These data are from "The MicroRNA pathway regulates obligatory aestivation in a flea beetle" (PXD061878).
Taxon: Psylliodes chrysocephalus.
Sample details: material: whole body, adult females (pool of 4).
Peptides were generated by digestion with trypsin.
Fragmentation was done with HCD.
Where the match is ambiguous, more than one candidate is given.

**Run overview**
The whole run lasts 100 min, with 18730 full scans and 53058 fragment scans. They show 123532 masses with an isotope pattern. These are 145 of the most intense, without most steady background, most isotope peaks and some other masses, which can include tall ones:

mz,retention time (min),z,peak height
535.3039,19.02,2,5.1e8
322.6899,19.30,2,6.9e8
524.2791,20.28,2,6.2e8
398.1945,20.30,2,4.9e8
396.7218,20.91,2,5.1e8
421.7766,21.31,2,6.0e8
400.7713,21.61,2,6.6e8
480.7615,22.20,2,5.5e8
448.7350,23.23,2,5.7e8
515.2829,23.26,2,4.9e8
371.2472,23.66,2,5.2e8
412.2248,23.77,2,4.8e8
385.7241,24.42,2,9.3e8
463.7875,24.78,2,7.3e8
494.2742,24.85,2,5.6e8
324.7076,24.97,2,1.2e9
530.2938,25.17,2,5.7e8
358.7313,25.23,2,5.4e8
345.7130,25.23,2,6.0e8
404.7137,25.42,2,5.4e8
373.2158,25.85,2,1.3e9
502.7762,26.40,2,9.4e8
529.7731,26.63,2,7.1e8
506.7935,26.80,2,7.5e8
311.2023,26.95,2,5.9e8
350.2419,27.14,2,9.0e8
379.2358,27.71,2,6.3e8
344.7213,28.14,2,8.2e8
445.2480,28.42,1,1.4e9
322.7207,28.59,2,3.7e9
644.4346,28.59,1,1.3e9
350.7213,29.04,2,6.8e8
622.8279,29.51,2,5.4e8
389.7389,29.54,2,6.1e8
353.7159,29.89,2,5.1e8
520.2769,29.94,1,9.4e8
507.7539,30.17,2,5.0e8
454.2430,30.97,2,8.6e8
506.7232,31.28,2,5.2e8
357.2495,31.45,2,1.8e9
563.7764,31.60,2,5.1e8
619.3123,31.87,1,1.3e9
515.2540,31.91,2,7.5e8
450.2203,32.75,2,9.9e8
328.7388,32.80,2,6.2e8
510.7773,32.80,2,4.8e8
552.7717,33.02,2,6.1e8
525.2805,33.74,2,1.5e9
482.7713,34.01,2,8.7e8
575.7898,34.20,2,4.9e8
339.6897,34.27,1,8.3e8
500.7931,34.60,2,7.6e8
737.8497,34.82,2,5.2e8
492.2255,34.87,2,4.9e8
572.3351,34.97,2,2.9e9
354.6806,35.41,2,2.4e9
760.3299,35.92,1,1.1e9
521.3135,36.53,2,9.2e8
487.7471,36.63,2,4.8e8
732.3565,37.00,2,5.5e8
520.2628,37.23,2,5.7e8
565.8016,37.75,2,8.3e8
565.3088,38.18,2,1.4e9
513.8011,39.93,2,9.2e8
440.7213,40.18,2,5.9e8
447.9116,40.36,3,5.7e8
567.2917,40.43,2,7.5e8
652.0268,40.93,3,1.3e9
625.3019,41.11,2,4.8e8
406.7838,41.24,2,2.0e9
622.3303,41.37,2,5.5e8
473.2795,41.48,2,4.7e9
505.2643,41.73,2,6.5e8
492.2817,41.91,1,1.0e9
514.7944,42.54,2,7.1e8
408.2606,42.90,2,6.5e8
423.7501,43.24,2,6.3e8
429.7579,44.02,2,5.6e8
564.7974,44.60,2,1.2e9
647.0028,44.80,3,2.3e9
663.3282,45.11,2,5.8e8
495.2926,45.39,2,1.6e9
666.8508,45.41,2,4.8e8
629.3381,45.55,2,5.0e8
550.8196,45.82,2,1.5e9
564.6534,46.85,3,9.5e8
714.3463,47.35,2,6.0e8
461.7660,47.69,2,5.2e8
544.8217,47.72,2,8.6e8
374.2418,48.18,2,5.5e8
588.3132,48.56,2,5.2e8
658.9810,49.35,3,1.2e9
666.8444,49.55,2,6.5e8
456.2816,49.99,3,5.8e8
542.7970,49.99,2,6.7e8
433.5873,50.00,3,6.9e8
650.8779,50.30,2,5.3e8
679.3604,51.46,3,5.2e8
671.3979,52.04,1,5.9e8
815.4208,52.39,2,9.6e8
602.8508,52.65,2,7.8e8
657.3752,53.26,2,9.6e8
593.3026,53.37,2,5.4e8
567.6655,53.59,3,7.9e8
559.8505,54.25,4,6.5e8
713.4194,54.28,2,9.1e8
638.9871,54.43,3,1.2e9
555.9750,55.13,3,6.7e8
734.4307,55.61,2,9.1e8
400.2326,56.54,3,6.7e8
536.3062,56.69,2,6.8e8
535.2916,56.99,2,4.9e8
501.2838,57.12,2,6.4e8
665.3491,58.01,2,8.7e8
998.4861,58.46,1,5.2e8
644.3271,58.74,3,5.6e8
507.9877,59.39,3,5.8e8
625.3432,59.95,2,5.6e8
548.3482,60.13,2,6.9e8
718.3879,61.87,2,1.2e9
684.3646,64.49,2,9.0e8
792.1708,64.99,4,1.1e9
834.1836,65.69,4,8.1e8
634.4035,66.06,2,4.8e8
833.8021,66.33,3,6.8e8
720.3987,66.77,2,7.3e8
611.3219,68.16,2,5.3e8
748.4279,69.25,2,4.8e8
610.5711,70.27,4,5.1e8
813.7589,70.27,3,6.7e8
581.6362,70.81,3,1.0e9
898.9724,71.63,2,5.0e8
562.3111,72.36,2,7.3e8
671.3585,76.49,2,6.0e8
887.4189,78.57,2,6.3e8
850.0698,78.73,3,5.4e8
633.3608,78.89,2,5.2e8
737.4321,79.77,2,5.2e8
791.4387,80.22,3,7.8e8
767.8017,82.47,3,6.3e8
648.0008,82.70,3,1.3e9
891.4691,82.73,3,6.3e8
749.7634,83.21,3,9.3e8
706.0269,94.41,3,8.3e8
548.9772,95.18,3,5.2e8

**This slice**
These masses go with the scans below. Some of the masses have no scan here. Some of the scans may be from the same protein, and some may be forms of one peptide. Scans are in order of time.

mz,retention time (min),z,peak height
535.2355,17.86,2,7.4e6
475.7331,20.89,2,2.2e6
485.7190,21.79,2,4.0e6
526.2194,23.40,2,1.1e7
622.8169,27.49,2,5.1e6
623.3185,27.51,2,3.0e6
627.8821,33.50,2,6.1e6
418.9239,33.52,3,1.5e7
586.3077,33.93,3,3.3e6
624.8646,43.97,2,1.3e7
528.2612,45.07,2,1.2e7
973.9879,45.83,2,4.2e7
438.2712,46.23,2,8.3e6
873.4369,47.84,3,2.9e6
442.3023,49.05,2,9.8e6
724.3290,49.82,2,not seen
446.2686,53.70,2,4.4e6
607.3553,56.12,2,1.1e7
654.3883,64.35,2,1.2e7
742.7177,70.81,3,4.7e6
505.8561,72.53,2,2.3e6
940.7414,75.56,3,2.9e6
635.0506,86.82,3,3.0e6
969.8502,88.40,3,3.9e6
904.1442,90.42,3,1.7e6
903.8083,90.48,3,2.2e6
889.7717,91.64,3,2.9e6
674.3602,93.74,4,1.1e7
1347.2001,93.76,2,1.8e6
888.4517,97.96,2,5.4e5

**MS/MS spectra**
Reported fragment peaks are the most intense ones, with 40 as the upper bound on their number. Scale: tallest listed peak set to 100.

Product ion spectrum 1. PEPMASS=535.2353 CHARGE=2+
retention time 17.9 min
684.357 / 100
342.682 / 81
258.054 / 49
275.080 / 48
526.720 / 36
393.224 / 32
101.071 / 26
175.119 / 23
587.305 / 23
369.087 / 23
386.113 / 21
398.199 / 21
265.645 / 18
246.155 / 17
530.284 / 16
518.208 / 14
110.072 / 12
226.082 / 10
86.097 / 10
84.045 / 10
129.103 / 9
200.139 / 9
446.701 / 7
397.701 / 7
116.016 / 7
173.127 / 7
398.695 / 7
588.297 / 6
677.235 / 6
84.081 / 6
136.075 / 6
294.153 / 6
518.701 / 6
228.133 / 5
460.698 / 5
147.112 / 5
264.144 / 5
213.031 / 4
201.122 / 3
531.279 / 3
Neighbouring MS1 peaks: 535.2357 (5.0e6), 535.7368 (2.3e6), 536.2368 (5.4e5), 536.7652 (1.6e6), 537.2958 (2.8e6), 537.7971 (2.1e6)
Peptide candidates:
* C[Carbamidomethyl]NQ[Ammonia-loss]PGHFAR, leaning, 75%
From: CCHC-type domain-containing protein (PSYICH_LOCUS8196, A0A9P0G9W3), if the peptide is right
Annotated peaks:
- y1+, 175.119
- y2+, 246.155
- y3+, 393.224
- y4+, 530.284
- y4++, 265.645
- y5+, 587.305
- y5++, 294.153
- y6+, 684.357
- y6++, 342.682
- y7++, 398.199
- b2+, 275.080
- b3+, 386.113
- b2-NH3+, 258.054
- b3-NH3+, 369.087
- p-NH3++, 526.720
- internal NQ[Ammonia-loss], 226.082
- immonium H, 110.072

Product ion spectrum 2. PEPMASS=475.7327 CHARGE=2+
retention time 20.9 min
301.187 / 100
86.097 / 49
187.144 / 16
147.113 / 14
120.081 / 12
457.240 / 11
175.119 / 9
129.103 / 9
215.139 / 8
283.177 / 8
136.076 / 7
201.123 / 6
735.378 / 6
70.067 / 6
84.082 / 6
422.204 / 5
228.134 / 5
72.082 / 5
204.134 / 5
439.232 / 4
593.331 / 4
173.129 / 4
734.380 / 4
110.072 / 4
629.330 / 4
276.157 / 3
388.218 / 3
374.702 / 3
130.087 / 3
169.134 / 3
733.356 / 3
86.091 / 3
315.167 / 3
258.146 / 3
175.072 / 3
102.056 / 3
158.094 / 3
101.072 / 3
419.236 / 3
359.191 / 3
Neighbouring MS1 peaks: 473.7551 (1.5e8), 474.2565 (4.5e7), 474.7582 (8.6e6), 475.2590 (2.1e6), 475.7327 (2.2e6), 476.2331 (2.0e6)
Peptide candidates: unassigned

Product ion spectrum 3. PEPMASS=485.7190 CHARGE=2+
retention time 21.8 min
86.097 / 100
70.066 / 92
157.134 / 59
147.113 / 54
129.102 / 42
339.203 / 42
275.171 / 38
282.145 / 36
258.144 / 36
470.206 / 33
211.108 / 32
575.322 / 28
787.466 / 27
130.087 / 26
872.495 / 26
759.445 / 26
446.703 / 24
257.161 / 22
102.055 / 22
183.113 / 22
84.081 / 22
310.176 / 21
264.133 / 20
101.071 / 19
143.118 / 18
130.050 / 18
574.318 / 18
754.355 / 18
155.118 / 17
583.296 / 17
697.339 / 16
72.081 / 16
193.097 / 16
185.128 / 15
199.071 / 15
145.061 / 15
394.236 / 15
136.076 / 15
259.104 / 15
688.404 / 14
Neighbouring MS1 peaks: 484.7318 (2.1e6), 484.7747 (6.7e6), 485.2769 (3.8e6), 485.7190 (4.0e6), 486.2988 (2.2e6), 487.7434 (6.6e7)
Peptide candidates:
* [Acetyl]-SSGNIC[Carbamidomethyl]YK, confident, 99%
From: CCHC-type domain-containing protein (PSYICH_LOCUS8196, A0A9P0G9W3)
Annotated peaks:
- y1+, 147.113
- y2+, 310.176
- y3+, 470.206
- y4+, 583.296
- y5+, 697.339
- y6+, 754.355
- b1+, 130.050
- y1-H2O+, 129.102
- y1-NH3+, 130.087
- b2-H2O+, 199.071
- a1+, 102.055
- internal SGN, 259.104
- immonium K-NH3, 84.081
- immonium L/I, 86.097
- immonium Y, 136.076

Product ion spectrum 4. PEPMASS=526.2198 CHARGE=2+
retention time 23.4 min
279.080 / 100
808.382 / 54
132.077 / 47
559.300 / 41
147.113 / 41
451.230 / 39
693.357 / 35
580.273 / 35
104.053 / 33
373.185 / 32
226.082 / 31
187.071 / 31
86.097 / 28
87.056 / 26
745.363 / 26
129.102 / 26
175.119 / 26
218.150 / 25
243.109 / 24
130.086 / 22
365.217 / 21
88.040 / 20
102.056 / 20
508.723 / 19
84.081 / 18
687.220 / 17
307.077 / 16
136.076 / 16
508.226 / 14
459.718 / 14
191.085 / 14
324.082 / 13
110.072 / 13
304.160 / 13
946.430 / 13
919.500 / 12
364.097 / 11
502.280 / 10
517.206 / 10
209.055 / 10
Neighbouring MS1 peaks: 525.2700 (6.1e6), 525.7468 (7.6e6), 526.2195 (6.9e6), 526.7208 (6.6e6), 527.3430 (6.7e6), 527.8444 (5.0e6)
Peptide candidates:
* C[Pyro-carbamidomethyl]YGEGHFAK, leaning, 75%
From: CCHC-type domain-containing protein (PSYICH_LOCUS8196, A0A9P0G9W3), if the peptide is right
Annotated peaks:
- y1+, 147.113
- y2+, 218.150
- y3+, 365.217
- y4+, 502.280
- y5+, 559.300
- y7+, 745.363
- y7++, 373.185
- b2+, 307.077
- b3+, 364.097
- b6+, 687.220
- y1-H2O+, 129.102
- y1-NH3+, 130.086
- a2+, 279.080
- immonium K-NH3, 84.081
- immonium E, 102.056
- immonium H, 110.072
- immonium Y, 136.076

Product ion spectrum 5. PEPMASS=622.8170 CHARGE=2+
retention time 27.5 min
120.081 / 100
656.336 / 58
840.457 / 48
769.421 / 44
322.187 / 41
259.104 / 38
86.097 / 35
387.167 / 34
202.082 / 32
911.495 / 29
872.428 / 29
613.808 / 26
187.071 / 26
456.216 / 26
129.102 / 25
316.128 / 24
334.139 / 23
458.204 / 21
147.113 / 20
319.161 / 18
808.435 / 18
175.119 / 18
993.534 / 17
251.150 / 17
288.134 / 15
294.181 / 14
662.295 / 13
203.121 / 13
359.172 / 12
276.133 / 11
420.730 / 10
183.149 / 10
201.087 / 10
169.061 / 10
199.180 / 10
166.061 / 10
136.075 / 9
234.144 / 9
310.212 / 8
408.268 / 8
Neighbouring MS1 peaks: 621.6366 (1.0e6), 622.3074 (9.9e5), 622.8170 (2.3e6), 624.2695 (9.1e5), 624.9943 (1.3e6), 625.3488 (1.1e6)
Peptide candidates:
* EGFAAISIHGDK, confident, 99%
From: RNA helicase (PSYICH_LOCUS13647, A0A9P0D328)
Annotated peaks:
- y1+, 147.113
- y3+, 319.161
- y4+, 456.216
- y6+, 656.336
- y7+, 769.421
- y8+, 840.457
- y8++, 420.730
- y9+, 911.495
- b2+, 187.071
- b3+, 334.139
- y1-H2O+, 129.102
- b2-H2O+, 169.061
- b3-H2O+, 316.128
- b4-H2O+, 387.167
- b5-H2O+, 458.204
- p-H2O++, 613.808
- internal IH, 251.150
- internal GFA, 276.133
- immonium L/I, 86.097
- immonium F, 120.081

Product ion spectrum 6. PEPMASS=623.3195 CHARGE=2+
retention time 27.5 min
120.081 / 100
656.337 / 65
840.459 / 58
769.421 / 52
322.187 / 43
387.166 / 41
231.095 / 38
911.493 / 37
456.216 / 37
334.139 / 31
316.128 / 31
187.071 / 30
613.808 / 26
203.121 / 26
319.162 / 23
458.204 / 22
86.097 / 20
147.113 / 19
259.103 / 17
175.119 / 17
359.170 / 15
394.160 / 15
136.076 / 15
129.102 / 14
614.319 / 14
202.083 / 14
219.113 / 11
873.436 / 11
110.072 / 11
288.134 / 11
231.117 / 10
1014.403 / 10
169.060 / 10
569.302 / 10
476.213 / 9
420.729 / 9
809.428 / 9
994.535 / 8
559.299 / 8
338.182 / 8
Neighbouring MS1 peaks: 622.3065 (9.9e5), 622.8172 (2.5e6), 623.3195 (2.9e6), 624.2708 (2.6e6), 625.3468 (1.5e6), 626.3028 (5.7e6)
Peptide candidates:
* EGFAAISIHGDK with an M+1 precursor, confident, 99%
From: RNA helicase (PSYICH_LOCUS13647, A0A9P0D328)
Annotated peaks:
- y1+, 147.113
- y3+, 319.162
- y4+, 456.216
- y5+, 569.302
- y6+, 656.337
- y7+, 769.421
- y8+, 840.459
- y8++, 420.729
- y9+, 911.493
- b2+, 187.071
- b3+, 334.139
- b5+, 476.213
- y1-H2O+, 129.102
- b2-H2O+, 169.060
- b3-H2O+, 316.128
- b4-H2O+, 387.166
- b5-H2O+, 458.204
- p-H2O++, 613.808
- internal FA, 219.113
- internal SIH, 338.182
- immonium L/I, 86.097
- immonium H, 110.072
- immonium F, 120.081

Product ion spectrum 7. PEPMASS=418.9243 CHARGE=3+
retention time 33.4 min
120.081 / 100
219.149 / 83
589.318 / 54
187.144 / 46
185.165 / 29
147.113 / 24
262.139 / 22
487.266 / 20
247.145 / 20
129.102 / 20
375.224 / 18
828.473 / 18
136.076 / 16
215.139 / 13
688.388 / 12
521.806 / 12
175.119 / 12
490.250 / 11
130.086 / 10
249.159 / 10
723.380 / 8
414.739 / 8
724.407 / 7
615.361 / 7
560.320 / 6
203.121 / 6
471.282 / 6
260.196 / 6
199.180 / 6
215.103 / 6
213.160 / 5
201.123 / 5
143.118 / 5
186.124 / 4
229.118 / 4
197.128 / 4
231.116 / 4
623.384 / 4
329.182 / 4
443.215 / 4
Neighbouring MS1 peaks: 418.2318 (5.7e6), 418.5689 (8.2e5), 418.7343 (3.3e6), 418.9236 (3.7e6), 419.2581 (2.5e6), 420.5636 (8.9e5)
Peptide candidates:
* VLTINVKPGWK, confident, 99%
From: J domain-containing protein (PSYICH_LOCUS4410, A0A9P0CR77)
Annotated peaks:
- y1+, 147.113
- y4+, 487.266
- y5+, 615.361
- y7+, 828.473
- y7++, 414.739
- y8++, 471.282
- y9++, 521.806
- b2+, 213.160
- y1-H2O+, 129.102
- y1-NH3+, 130.086
- a2+, 185.165
- internal TIN, 329.182
Looks chimeric with: FVVDIDK (2+), giving b2+ 247.145, y2+ 262.139, y3+ 375.224, y4+ 490.250, y5+ 589.318, y6+ 688.388

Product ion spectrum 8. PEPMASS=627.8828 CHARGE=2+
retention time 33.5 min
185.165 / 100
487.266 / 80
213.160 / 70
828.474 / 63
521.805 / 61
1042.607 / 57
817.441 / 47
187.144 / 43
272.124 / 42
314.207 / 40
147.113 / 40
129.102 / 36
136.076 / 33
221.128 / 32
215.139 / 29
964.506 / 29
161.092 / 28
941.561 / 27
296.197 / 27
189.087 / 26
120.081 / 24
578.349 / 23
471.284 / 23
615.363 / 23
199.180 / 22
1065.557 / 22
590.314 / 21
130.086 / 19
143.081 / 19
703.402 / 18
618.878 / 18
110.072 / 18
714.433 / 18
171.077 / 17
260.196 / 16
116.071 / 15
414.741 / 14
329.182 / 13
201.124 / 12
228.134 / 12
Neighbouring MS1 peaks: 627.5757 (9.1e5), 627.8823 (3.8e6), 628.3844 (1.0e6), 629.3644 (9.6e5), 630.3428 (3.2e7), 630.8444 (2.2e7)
The same neutral mass as scan 7, in a different charge state and at about the same time. Shared peaks include scan 7's b2+, y1+, y4+, y5+, y7+, y7++, y8++ and y9++.
Peptide candidates:
* VLTINVKPGWK, confident, 99%
From: J domain-containing protein (PSYICH_LOCUS4410, A0A9P0CR77)
Annotated peaks:
- y1+, 147.113
- y4+, 487.266
- y5+, 615.363
- y6+, 714.433
- y7+, 828.474
- y7++, 414.741
- y8+, 941.561
- y8++, 471.284
- y9+, 1042.607
- y9++, 521.805
- y10++, 578.349
- b2+, 213.160
- b3+, 314.207
- y1-H2O+, 129.102
- y1-NH3+, 130.086
- b3-H2O+, 296.197
- a2+, 185.165
- p-H2O++, 618.878
- internal LT-CO, 187.144
- internal LT, 215.139
- internal IN, 228.134
- internal TIN, 329.182

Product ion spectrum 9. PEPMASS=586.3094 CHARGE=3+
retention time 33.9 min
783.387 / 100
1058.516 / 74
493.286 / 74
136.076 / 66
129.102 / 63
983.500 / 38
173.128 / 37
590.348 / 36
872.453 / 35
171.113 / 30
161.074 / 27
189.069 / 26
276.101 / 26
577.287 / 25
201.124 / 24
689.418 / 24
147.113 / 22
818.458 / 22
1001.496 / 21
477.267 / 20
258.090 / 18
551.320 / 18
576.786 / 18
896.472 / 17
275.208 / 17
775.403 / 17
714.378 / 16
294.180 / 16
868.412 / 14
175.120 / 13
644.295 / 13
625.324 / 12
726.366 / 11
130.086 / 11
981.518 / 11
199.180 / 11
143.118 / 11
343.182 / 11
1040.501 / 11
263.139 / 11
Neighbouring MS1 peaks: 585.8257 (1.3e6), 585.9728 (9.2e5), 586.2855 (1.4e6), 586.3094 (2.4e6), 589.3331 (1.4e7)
Peptide candidates:
* FKEVAEAYEVLSDKK with an M+1 precursor, confident, 99%
From: J domain-containing protein (PSYICH_LOCUS4410, A0A9P0CR77)
Annotated peaks:
- y1+, 147.113
- y2+, 275.208
- y4+, 477.267
- y5+, 590.348
- y6+, 689.418
- y7+, 818.458
- y8+, 981.518
- b7+, 775.403
- y1-H2O+, 129.102
- y1-NH3+, 130.086
- immonium Y, 136.076

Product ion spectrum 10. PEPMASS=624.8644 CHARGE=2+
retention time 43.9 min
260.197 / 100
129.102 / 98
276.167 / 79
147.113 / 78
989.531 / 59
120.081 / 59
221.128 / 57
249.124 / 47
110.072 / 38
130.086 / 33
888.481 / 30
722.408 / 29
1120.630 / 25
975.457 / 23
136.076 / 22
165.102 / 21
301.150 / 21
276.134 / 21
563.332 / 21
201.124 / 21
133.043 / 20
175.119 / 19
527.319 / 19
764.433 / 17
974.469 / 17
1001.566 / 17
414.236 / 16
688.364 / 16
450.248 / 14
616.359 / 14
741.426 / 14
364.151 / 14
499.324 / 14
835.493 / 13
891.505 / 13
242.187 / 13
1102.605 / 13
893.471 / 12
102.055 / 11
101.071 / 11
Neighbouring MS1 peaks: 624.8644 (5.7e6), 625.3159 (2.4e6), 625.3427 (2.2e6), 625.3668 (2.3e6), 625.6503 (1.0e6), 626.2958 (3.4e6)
Peptide candidates:
* KGDLIVTFDIK, confident, 99%
From: J domain-containing protein (PSYICH_LOCUS4410, A0A9P0CR77)
Annotated peaks:
- y1+, 147.113
- y2+, 260.197
- y6+, 722.408
- y7+, 835.493
- y10+, 1120.630
- b3+, 301.150
- b4+, 414.236
- b5+, 527.319
- b9+, 989.531
- b10+, 1102.605
- y1-H2O+, 129.102
- y1-NH3+, 130.086
- y2-H2O+, 242.187
- a5+, 499.324
- internal VT, 201.124
- internal TF-CO, 221.128
- internal TF, 249.124
- internal TFD, 364.151
- immonium F, 120.081

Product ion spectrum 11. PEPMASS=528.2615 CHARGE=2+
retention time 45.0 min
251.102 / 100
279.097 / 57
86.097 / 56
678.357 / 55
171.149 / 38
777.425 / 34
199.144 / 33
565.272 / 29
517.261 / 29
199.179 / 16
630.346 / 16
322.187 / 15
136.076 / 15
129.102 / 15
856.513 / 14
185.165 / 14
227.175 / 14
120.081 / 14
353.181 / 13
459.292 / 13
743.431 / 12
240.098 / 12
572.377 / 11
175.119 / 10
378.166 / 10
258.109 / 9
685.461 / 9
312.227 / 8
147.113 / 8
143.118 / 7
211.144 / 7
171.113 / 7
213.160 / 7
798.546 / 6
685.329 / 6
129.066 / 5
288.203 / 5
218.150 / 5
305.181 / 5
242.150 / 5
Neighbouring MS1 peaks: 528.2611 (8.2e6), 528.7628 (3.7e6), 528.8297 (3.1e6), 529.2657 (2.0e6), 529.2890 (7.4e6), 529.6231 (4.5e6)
Peptide candidates:
* DYVLNEFR, confident, 99%
From: RNA helicase (PSYICH_LOCUS13647, A0A9P0D328)
Annotated peaks:
- y1+, 175.119
- y2+, 322.187
- y4+, 565.272
- y5+, 678.357
- y6+, 777.425
- b2+, 279.097
- b3+, 378.166
- a2+, 251.102
- internal VL-CO, 185.165
- internal VL, 213.160
- immonium L/I, 86.097
- immonium F, 120.081
- immonium Y, 136.076

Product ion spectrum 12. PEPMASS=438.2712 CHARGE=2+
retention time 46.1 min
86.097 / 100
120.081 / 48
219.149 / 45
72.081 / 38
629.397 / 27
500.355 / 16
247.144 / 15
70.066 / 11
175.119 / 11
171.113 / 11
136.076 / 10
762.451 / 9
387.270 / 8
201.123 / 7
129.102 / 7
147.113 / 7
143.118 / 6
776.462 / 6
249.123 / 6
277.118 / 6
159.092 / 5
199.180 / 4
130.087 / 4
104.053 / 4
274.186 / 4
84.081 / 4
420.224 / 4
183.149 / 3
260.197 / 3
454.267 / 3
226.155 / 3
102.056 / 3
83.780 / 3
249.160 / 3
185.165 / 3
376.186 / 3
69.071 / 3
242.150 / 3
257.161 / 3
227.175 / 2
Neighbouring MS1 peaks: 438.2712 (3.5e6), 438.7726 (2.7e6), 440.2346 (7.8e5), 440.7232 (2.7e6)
Peptide candidates:
* VFELIVR, fairly confident, 90%
Annotated peaks:
- y1+, 175.119
- y2+, 274.186
- y3+, 387.270
- y4+, 500.355
- y5+, 629.397
- y6+, 776.462
- b2+, 247.144
- b3+, 376.186
- y2-NH3+, 257.161
- a2+, 219.149
- internal LI-CO, 199.180
- internal LI, 227.175
- internal FE-CO, 249.123
- internal FE, 277.118
- immonium V, 72.081
- immonium L/I, 86.097
- immonium E, 102.056
- immonium F, 120.081

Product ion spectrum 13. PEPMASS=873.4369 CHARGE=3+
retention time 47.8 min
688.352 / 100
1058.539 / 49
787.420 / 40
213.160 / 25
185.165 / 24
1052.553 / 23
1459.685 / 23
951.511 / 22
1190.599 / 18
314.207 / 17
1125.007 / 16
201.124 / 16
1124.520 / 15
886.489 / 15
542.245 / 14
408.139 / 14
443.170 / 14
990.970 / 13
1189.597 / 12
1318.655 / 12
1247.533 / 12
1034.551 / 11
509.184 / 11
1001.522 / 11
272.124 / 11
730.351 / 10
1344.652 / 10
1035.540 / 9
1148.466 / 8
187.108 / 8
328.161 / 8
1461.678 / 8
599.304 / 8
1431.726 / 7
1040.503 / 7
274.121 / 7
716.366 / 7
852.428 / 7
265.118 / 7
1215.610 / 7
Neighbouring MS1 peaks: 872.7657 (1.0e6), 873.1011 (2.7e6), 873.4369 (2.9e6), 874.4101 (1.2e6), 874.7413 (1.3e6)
Peptide candidates: no confident match

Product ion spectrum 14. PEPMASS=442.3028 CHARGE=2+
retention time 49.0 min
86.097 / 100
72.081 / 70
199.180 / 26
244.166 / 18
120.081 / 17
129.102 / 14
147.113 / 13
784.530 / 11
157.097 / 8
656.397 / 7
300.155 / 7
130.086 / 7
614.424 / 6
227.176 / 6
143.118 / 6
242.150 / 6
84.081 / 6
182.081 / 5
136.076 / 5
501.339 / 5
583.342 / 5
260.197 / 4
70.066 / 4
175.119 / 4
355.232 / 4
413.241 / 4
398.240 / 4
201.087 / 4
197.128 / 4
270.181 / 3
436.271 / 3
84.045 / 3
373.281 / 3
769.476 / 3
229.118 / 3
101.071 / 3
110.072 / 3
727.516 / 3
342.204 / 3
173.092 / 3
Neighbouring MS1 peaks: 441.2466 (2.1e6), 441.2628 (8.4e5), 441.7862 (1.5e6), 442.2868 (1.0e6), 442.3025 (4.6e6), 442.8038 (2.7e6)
Peptide candidates:
* VGLIQILK, confident, 99%
From: Cytochrome P450 (PSYICH_LOCUS799, A0A9P0CHW7)
Annotated peaks:
- y1+, 147.113
- y2+, 260.197
- y3+, 373.281
- y4+, 501.339
- y5+, 614.424
- y7+, 784.530
- b2+, 157.097
- b3+, 270.181
- y1-NH3+, 130.086
- a2+, 129.102
- internal LI-CO, 199.180
- internal LI, 227.176
- internal IQ, 242.150
- internal LIQ, 355.232
- immonium V, 72.081
- immonium Q-NH3, 84.045
- immonium K-NH3, 84.081
- immonium L/I, 86.097
- immonium Q, 101.071

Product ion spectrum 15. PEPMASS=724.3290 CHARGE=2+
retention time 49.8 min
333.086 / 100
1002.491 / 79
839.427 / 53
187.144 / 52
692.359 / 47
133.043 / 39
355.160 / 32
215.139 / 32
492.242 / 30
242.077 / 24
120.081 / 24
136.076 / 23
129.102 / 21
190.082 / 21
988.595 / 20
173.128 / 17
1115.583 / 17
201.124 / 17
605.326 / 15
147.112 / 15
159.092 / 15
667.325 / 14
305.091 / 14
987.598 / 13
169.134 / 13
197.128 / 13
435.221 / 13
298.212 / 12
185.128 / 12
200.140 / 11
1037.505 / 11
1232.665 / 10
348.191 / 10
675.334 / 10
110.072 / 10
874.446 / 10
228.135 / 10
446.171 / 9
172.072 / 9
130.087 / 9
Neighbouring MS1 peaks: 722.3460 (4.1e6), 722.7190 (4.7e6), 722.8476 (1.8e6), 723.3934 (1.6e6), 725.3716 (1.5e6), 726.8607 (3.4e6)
Peptide candidates:
* DGC[Carbamidomethyl]IYFSLGSNSK, confident, 99%
From: UDP-glucuronosyltransferase (PSYICH_LOCUS7756, A0A9P0GC86)
Annotated peaks:
- y1+, 147.112
- y3+, 348.191
- y4+, 435.221
- y5+, 492.242
- y6+, 605.326
- y7+, 692.359
- y8+, 839.427
- y9+, 1002.491
- y10+, 1115.583
- b3+, 333.086
- b4+, 446.171
- y1-H2O+, 129.102
- y1-NH3+, 130.087
- y7-NH3+, 675.334
- a3+, 305.091
- internal SL-CO, 173.128
- internal SL, 201.124
- immonium F, 120.081
- immonium C(cam), 133.043
- immonium Y, 136.076

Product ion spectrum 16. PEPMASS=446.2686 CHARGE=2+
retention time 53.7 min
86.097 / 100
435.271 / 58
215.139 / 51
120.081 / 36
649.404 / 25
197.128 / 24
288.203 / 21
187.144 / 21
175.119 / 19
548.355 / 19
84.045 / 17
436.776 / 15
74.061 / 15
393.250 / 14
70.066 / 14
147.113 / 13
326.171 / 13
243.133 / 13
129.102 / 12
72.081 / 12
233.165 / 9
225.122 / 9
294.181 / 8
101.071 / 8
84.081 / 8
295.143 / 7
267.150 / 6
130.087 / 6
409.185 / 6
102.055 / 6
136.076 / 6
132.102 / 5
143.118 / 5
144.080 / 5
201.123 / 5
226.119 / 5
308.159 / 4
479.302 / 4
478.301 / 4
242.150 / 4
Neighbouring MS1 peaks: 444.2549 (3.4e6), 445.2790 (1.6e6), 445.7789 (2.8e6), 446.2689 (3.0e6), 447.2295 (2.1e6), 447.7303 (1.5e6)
Peptide candidates:
* ELTLFLR, confident, 99%
From: Myosin-VIIa (PSYICH_LOCUS3603, A0A9P0CMA8)
Annotated peaks:
- y1+, 175.119
- y2+, 288.203
- y3+, 435.271
- y4+, 548.355
- y5+, 649.404
- b2+, 243.133
- b2-H2O+, 225.122
- b3-H2O+, 326.171
- a1+, 102.055
- a2+, 215.139
- immonium T, 74.061
- immonium E-H2O, 84.045
- immonium L/I, 86.097
- immonium F, 120.081

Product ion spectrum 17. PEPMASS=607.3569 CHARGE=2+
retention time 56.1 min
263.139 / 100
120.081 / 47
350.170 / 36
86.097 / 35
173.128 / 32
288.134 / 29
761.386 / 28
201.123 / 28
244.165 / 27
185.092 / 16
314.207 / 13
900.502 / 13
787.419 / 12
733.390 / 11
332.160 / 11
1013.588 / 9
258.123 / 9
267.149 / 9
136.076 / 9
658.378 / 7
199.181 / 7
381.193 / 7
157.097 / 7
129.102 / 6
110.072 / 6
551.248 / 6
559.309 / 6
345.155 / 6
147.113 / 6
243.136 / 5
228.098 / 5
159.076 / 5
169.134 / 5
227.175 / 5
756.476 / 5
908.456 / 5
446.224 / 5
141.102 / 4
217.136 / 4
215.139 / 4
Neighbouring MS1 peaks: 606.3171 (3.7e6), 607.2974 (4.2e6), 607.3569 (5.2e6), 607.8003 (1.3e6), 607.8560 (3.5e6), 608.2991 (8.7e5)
Peptide candidates:
* SIILEVISDPK, confident, 99%
From: UDP-glucuronosyltransferase (PSYICH_LOCUS7756, A0A9P0GC86)
Annotated peaks:
- y1+, 147.113
- y2+, 244.165
- y4+, 446.224
- y5+, 559.309
- y6+, 658.378
- y7+, 787.419
- y8+, 900.502
- y9+, 1013.588
- b2+, 201.123
- b3+, 314.207
- y1-H2O+, 129.102
- a2+, 173.128
- immonium L/I, 86.097

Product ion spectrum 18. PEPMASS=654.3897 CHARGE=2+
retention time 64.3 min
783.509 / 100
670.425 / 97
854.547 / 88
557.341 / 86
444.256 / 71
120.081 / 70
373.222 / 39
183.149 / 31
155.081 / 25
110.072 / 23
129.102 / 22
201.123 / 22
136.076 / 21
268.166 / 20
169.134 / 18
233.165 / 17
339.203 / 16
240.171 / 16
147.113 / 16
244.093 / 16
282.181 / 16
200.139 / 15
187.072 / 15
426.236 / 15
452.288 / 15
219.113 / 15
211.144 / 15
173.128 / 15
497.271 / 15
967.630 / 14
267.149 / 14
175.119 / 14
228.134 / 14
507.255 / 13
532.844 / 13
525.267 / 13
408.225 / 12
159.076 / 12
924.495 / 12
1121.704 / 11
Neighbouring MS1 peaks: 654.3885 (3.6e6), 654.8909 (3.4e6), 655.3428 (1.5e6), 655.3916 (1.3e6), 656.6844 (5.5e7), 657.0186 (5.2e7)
Peptide candidates:
* GEGPIALILAPTR, confident, 99%
From: RNA helicase (PSYICH_LOCUS13647, A0A9P0D328)
Annotated peaks:
- y1+, 175.119
- y3+, 373.222
- y4+, 444.256
- y5+, 557.341
- y6+, 670.425
- y7+, 783.509
- y8+, 854.547
- y9+, 967.630
- y10++, 532.844
- y11+, 1121.704
- b2+, 187.072
- b3+, 244.093
- b6+, 525.267
- b6-H2O+, 507.255
- a2+, 159.076
- a6+, 497.271
- internal GP, 155.081
- internal PI-CO, 183.149
- internal PI, 211.144
- internal GPI, 268.166
- internal PIA, 282.181
- internal GPIA, 339.203

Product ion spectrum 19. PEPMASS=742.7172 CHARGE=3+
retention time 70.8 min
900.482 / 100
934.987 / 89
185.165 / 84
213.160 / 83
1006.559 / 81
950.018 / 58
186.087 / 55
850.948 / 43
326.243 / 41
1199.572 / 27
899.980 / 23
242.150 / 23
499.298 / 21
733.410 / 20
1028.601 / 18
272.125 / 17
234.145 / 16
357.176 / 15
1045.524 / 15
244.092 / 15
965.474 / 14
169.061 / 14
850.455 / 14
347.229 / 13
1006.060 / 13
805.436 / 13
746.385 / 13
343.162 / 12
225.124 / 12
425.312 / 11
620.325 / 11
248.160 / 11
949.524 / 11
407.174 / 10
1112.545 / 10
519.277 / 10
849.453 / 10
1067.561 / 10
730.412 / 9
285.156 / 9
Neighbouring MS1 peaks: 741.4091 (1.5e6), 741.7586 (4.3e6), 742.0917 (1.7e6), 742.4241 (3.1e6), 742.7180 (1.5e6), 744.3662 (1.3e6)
Peptide candidates:
* IQDPPIEHDLYVSLEDITK with an M+1 precursor, fairly confident, 85%
From: J domain-containing protein (PSYICH_LOCUS4410, A0A9P0CR77)
Annotated peaks:
- y2+, 248.160
- y7+, 805.436
- y9+, 1067.561
- y16++, 934.987
- b2+, 242.150
- b3+, 357.176
- b2-NH3+, 225.124

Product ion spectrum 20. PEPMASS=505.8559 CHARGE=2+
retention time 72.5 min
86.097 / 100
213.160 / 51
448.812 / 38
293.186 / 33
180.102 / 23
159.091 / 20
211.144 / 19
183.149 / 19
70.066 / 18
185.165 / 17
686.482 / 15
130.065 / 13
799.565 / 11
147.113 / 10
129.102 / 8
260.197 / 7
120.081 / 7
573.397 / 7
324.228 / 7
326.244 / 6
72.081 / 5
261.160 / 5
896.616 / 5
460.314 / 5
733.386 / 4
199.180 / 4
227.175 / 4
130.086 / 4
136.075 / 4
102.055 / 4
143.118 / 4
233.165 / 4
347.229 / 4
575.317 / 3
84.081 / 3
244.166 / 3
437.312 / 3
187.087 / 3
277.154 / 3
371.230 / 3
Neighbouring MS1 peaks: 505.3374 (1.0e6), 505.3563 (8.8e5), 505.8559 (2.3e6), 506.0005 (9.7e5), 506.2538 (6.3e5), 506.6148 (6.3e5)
Peptide candidates: none found

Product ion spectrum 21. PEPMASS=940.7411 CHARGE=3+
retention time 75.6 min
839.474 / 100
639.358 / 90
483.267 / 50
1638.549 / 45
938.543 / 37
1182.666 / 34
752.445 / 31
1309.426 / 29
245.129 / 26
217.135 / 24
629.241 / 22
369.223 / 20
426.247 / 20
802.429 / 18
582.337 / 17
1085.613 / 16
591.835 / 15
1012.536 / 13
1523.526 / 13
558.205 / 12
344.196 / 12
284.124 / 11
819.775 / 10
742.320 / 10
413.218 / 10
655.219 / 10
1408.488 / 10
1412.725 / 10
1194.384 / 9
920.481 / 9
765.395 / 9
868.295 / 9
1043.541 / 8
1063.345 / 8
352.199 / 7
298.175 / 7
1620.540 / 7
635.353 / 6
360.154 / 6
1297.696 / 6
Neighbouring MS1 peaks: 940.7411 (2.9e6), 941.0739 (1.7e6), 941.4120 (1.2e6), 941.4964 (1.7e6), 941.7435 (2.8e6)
Peptide candidates:
* GMFGGMHDDDMDVDDPFVSLGVGGPPR, confident, 99%
From: J domain-containing protein (PSYICH_LOCUS4410, A0A9P0CR77)
Annotated peaks:
- y3+, 369.223
- y4+, 426.247
- y5+, 483.267
- y6+, 582.337
- y7+, 639.358
- y8+, 752.445
- y9+, 839.474
- y10+, 938.543
- y11+, 1085.613
- y12+, 1182.666
- y12++, 591.835
- y13+, 1297.696
- y14+, 1412.725
- b12+, 1309.426
- b12++, 655.219
- b13+, 1408.488
- b14+, 1523.526
- b15+, 1638.549
- b15++, 819.775
- b16++, 868.295
- y3-NH3+, 352.199
- b15-H2O+, 1620.540
- internal PF-CO, 217.135
- internal PF, 245.129
- internal PFV, 344.196
- internal DPF, 360.154

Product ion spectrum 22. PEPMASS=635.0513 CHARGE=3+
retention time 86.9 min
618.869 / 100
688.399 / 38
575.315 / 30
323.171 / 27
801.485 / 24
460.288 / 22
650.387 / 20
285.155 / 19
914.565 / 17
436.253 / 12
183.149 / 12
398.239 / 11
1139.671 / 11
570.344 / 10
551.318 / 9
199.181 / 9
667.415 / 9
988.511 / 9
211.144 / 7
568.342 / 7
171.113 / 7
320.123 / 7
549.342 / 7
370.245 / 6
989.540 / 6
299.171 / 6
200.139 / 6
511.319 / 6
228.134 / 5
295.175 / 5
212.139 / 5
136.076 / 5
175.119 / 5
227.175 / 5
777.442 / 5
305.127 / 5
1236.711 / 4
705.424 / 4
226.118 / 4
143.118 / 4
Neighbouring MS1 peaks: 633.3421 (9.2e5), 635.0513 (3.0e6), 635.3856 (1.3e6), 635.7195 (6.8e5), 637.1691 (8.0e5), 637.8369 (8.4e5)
Peptide candidates:
* VANLLGVPPQLLIDALTR, confident, 99%
From: Myosin-VIIa (PSYICH_LOCUS3603, A0A9P0CMA8)
Annotated peaks:
- y1+, 175.119
- y4+, 460.288
- y5+, 575.315
- y6+, 688.399
- y7+, 801.485
- y8+, 914.565
- y10+, 1139.671
- y10++, 570.344
- y11+, 1236.711
- y11++, 618.869
- b2+, 171.113
- b3+, 285.155
- b4+, 398.239
- b5+, 511.319
- b6+, 568.342
- b7+, 667.415
- b6-NH3+, 551.318
- b7-NH3+, 650.387
- a2+, 143.118
- a4+, 370.245
- internal LL-CO, 199.181
- internal NL-CO, 200.139
- internal PQ, 226.118
- internal LL, 227.175
- internal NL, 228.134
- internal ANL, 299.171
- internal PPQ, 323.171
- internal PPQL, 436.253
- internal PPQLL, 549.342

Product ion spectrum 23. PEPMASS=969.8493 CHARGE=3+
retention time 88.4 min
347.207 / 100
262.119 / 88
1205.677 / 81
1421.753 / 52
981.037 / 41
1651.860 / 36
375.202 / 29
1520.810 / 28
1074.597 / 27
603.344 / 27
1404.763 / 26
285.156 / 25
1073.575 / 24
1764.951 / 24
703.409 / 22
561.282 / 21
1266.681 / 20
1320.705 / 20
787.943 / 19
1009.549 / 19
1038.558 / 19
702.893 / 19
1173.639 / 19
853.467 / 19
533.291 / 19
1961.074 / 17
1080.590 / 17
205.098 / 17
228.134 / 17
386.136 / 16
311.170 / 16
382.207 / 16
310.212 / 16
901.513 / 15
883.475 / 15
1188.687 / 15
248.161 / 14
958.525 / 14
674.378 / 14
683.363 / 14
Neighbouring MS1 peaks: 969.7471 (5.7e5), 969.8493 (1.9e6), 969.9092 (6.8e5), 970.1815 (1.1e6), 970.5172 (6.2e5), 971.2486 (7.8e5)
Peptide candidates:
* FGGIWTVANPVLMVTDPEYIKDVLTK with an M+1 precursor, confident, 99%
From: Cytochrome P450 (PSYICH_LOCUS799, A0A9P0CHW7)
Annotated peaks:
- y2+, 248.161
- y10+, 1205.677
- y10++, 603.344
- y11+, 1320.705
- y12+, 1421.753
- y13+, 1520.810
- y14+, 1651.860
- y15+, 1764.951
- y17+, 1961.074
- y17++, 981.037
- y19++, 1073.575
- y21++, 1173.639
- y22++, 1266.681
- b2+, 205.098
- b3+, 262.119
- b4+, 375.202
- b5+, 561.282
- a4+, 347.207
- a5+, 533.291
- internal GGI, 228.134
- internal VAN, 285.156
- internal PVL, 310.212
- internal NPV, 311.170
- internal VANP, 382.207

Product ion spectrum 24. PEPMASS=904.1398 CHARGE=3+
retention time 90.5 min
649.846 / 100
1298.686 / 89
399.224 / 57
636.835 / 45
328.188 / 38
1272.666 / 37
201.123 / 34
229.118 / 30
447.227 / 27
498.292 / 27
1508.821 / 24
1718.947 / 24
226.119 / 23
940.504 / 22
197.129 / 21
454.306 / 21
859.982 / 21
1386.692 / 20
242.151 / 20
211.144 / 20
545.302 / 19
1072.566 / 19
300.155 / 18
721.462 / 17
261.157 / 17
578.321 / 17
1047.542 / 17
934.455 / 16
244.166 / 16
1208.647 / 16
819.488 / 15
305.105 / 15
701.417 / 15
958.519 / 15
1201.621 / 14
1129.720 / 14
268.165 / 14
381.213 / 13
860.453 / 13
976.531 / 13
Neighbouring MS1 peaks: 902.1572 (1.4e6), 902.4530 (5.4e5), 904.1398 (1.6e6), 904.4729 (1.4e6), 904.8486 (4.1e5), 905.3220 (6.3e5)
Peptide candidates:
* DLVAVLEEAGQVVNPQLM[Oxidation]ELAQQAK with an M+1 precursor, leaning, 65%
* DLVAVLEEAGQ[Deamidated]VVNPQLM[Oxidation]ELAQQAK, doubtful, 10%
* DLVAVLEEAGQVVN[Deamidated]PQLM[Oxidation]ELAQQAK, doubtful, 10%
The 1 Da shift has two readings: isotope or deamidation.
From: RNA helicase (PSYICH_LOCUS13647, A0A9P0D328)
Annotated peaks (top candidate):
- y5+, 545.302
- y8+, 934.455
- y9+, 1047.542
- y11+, 1272.666
- y11++, 636.835
- y12+, 1386.692
- b2+, 229.118
- b3+, 328.188
- b4+, 399.224
- b5+, 498.292
- b9+, 940.504
- b4-H2O+, 381.213
- a2+, 201.123

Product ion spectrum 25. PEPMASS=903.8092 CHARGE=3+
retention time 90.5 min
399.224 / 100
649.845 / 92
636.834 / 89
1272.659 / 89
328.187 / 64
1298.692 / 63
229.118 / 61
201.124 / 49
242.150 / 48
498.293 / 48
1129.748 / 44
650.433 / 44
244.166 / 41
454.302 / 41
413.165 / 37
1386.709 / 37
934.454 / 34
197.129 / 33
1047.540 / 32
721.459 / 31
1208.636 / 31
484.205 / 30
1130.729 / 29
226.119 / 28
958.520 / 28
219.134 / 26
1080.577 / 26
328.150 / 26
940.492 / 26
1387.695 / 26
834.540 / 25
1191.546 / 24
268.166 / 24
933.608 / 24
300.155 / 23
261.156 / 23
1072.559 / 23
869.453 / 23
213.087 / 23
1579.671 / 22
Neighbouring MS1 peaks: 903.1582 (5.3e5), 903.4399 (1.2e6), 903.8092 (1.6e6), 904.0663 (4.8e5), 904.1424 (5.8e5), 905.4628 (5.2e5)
Peptide candidates:
* DLVAVLEEAGQVVNPQLM[Oxidation]ELAQQAK, fairly confident, 90%
From: RNA helicase (PSYICH_LOCUS13647, A0A9P0D328)
Annotated peaks:
- y8+, 934.454
- y9+, 1047.540
- y11+, 1272.659
- y11++, 636.834
- y12+, 1386.709
- b2+, 229.118
- b3+, 328.187
- b4+, 399.224
- b5+, 498.293
- b8+, 869.453
- b9+, 940.492
- a2+, 201.124
- internal PQ, 226.119
- internal QL, 242.150

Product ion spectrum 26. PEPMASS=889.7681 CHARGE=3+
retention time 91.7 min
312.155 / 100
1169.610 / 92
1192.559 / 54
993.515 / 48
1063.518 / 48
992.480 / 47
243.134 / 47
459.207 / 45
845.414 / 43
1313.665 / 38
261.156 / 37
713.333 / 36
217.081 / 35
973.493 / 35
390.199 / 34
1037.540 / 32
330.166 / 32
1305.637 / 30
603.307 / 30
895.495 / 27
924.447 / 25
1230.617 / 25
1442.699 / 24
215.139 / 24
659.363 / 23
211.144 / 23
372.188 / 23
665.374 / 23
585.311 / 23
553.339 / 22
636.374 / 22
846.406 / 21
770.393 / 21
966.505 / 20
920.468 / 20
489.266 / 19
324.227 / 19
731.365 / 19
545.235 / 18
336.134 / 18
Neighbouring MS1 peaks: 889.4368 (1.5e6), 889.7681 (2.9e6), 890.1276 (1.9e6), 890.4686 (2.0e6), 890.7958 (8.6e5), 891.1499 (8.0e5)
Peptide candidates:
* GMFPLIVEASNAMIEAFNQNVENK with an M+1 precursor, fairly confident, 95%
From: Cytochrome P450 (PSYICH_LOCUS799, A0A9P0CHW7)
Annotated peaks:
- y2+, 261.156
- y3+, 390.199
- y4+, 489.266
- y5+, 603.307
- y6+, 731.365
- y7+, 845.414
- y8+, 992.480
- y9+, 1063.518
- y10+, 1192.559
- y11+, 1305.637
- b3+, 336.134
- b6+, 659.363
- b12+, 1230.617
- y3-H2O+, 372.188
- internal PLI, 324.227

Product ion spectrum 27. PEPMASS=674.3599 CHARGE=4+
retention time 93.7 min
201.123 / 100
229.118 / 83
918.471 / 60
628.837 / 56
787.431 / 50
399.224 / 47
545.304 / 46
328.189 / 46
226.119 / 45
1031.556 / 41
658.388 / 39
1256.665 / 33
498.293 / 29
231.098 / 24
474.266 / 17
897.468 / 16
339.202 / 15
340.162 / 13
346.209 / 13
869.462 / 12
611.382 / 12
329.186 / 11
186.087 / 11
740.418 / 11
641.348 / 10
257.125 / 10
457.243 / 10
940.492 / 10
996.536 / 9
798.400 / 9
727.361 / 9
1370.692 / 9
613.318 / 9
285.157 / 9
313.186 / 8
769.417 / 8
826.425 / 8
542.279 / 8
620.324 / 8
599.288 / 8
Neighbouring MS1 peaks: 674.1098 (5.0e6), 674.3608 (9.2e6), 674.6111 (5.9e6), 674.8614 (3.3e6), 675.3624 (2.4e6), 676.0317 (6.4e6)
Peptide candidates:
* DLVAVLEEAGQVVNPQLMELAQQAK with an M+1 precursor, fairly confident, 95%
From: RNA helicase (PSYICH_LOCUS13647, A0A9P0D328)
Annotated peaks:
- y3+, 346.209
- y4+, 474.266
- y5+, 545.304
- y6+, 658.388
- y7+, 787.431
- y8+, 918.471
- y9+, 1031.556
- y11+, 1256.665
- y11++, 628.837
- b2+, 229.118
- b3+, 328.189
- b4+, 399.224
- b5+, 498.293
- b6+, 611.382
- b7+, 740.418
- b8+, 869.462
- b9+, 940.492
- y4-NH3+, 457.243
- y7-H2O+, 769.417
- y11-NH3++, 620.324
- a2+, 201.123
- internal GQ, 186.087
- internal PQ, 226.119
- internal QQ, 257.125
- internal GQV, 285.157
- internal VVN, 313.186
- internal PQL, 339.202
- internal NPQ, 340.162
- internal PQLME, 599.288

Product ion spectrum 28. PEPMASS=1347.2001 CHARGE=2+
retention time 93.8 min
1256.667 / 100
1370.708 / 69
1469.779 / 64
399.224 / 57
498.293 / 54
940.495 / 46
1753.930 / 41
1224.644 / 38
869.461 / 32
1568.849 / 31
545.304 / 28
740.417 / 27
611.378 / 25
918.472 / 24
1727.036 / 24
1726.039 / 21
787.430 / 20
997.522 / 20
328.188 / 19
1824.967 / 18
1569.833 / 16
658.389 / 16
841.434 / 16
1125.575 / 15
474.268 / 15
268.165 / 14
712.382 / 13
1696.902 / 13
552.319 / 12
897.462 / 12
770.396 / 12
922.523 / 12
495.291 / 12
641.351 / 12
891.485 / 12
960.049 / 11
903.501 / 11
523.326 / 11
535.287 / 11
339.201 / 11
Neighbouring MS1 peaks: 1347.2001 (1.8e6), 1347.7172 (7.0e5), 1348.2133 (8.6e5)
Against scan 25, this peptide measures about 16.02 Da lighter. The peaks in common include scan 25's b3+, b4+, b5+, b8+ and b9+. Shifted by that mass: scan 25's y11+ to 1256.667, y12+ to 1370.708.
Peptide candidates:
* DLVAVLEEAGQVVNPQLMELAQQAK, fairly confident, 90%
From: RNA helicase (PSYICH_LOCUS13647, A0A9P0D328)
Annotated peaks:
- y4+, 474.268
- y5+, 545.304
- y6+, 658.389
- y7+, 787.430
- y8+, 918.472
- y11+, 1256.667
- y12+, 1370.708
- y13+, 1469.779
- y14+, 1568.849
- y15+, 1696.902
- y16+, 1753.930
- y17+, 1824.967
- b3+, 328.188
- b4+, 399.224
- b5+, 498.293
- b6+, 611.378
- b7+, 740.417
- b8+, 869.461
- b9+, 940.495
- b10+, 997.522
- b11+, 1125.575
- b12+, 1224.644
- internal PQL, 339.201

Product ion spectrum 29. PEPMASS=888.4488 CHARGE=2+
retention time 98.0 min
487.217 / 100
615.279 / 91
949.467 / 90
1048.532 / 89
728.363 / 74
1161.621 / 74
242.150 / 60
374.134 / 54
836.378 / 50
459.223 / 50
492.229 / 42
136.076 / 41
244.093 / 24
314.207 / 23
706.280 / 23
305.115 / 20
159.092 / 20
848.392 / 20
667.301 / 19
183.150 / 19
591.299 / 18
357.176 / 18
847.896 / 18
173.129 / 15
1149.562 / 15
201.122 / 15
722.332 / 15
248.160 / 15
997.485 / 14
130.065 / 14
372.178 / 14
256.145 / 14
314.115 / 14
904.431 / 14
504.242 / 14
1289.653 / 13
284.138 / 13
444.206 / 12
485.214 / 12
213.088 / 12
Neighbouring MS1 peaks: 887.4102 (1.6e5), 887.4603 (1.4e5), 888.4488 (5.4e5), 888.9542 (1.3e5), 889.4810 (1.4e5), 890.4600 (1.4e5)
Peptide candidates:
* [Gln->pyro-Glu]-QDFLQLVINMVEDTK, confident, 99%
From: Cytochrome P450 (PSYICH_LOCUS799, A0A9P0CHW7)
Annotated peaks:
- y2+, 248.160
- y4+, 492.229
- y5+, 591.299
- y6+, 722.332
- y7+, 836.378
- y8+, 949.467
- y9+, 1048.532
- y10+, 1161.621
- y11+, 1289.653
- b3+, 374.134
- b4+, 487.217
- b5+, 615.279
- b6+, 728.363
- a4+, 459.223
- internal LQ, 242.150
- internal DFLQ, 504.242

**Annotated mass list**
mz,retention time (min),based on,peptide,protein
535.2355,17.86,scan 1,C[Carbamidomethyl]NQ[Ammonia-loss]PGHFAR (uncertain),"CCHC-type domain-containing protein (A0A9P0G9W3), if the peptide is right"
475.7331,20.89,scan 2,no label,-
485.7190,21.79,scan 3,[Acetyl]-SSGNIC[Carbamidomethyl]YK,CCHC-type domain-containing protein (A0A9P0G9W3)
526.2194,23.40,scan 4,C[Pyro-carbamidomethyl]YGEGHFAK (uncertain),"CCHC-type domain-containing protein (A0A9P0G9W3), if the peptide is right"
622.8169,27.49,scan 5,EGFAAISIHGDK,RNA helicase (A0A9P0D328)
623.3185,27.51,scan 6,EGFAAISIHGDK with an M+1 precursor,RNA helicase (A0A9P0D328)
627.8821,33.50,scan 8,VLTINVKPGWK,J domain-containing protein (A0A9P0CR77)
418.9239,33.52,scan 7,VLTINVKPGWK,J domain-containing protein (A0A9P0CR77)
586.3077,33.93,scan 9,FKEVAEAYEVLSDKK with an M+1 precursor,J domain-containing protein (A0A9P0CR77)
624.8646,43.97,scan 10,KGDLIVTFDIK,J domain-containing protein (A0A9P0CR77)
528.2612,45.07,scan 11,DYVLNEFR,RNA helicase (A0A9P0D328)
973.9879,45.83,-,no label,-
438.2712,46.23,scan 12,VFELIVR,-
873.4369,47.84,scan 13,no label,-
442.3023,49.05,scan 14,VGLIQILK,Cytochrome P450 (A0A9P0CHW7)
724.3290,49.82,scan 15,DGC[Carbamidomethyl]IYFSLGSNSK,UDP-glucuronosyltransferase (A0A9P0GC86)
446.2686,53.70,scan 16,ELTLFLR,Myosin-VIIa (A0A9P0CMA8)
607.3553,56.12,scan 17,SIILEVISDPK,UDP-glucuronosyltransferase (A0A9P0GC86)
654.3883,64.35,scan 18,GEGPIALILAPTR,RNA helicase (A0A9P0D328)
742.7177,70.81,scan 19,IQDPPIEHDLYVSLEDITK with an M+1 precursor,J domain-containing protein (A0A9P0CR77)
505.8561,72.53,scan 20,no label,-
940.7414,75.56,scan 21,GMFGGMHDDDMDVDDPFVSLGVGGPPR,J domain-containing protein (A0A9P0CR77)
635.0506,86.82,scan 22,VANLLGVPPQLLIDALTR,Myosin-VIIa (A0A9P0CMA8)
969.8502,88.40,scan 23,FGGIWTVANPVLMVTDPEYIKDVLTK with an M+1 precursor,Cytochrome P450 (A0A9P0CHW7)
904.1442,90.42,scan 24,DLVAVLEEAGQVVNPQLM[Oxidation]ELAQQAK with an M+1 precursor (uncertain),RNA helicase (A0A9P0D328)
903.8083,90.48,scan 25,DLVAVLEEAGQVVNPQLM[Oxidation]ELAQQAK,RNA helicase (A0A9P0D328)
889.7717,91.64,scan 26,GMFPLIVEASNAMIEAFNQNVENK with an M+1 precursor,Cytochrome P450 (A0A9P0CHW7)
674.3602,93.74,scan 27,DLVAVLEEAGQVVNPQLMELAQQAK with an M+1 precursor,RNA helicase (A0A9P0D328)
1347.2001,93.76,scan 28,DLVAVLEEAGQVVNPQLMELAQQAK,RNA helicase (A0A9P0D328)
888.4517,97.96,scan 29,[Gln->pyro-Glu]-QDFLQLVINMVEDTK,Cytochrome P450 (A0A9P0CHW7)

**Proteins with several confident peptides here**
- Scans 5, 6, 11, 18, 24, 25, 27 and 28: 4 peptides of RNA helicase (PSYICH_LOCUS13647, A0A9P0D328). These scans cover residues 210-222, 409-420, 426-433 and 500-524 of its 728 residues.
- Scans 7, 8, 9, 10, 19 and 21: 5 peptides of J domain-containing protein (PSYICH_LOCUS4410, A0A9P0CR77). These scans cover residues 45-59, 122-148, 173-191, 216-226 and 325-335 of its 354 residues.
- Scans 14, 23, 26 and 29: 4 peptides of Cytochrome P450 (PSYICH_LOCUS799, A0A9P0CHW7). These scans cover residues 75-100, 148-171, 271-285 and 458-465 of its 501 residues.
- Scans 15 and 17: 2 peptides of UDP-glucuronosyltransferase (PSYICH_LOCUS7756, A0A9P0GC86). These scans cover residues 283-295 and 411-421 of its 515 residues.
- Scans 16 and 22: 2 peptides of Myosin-VIIa (PSYICH_LOCUS3603, A0A9P0CMA8). These scans cover residues 353-370 and 1805-1811 of its 2165 residues.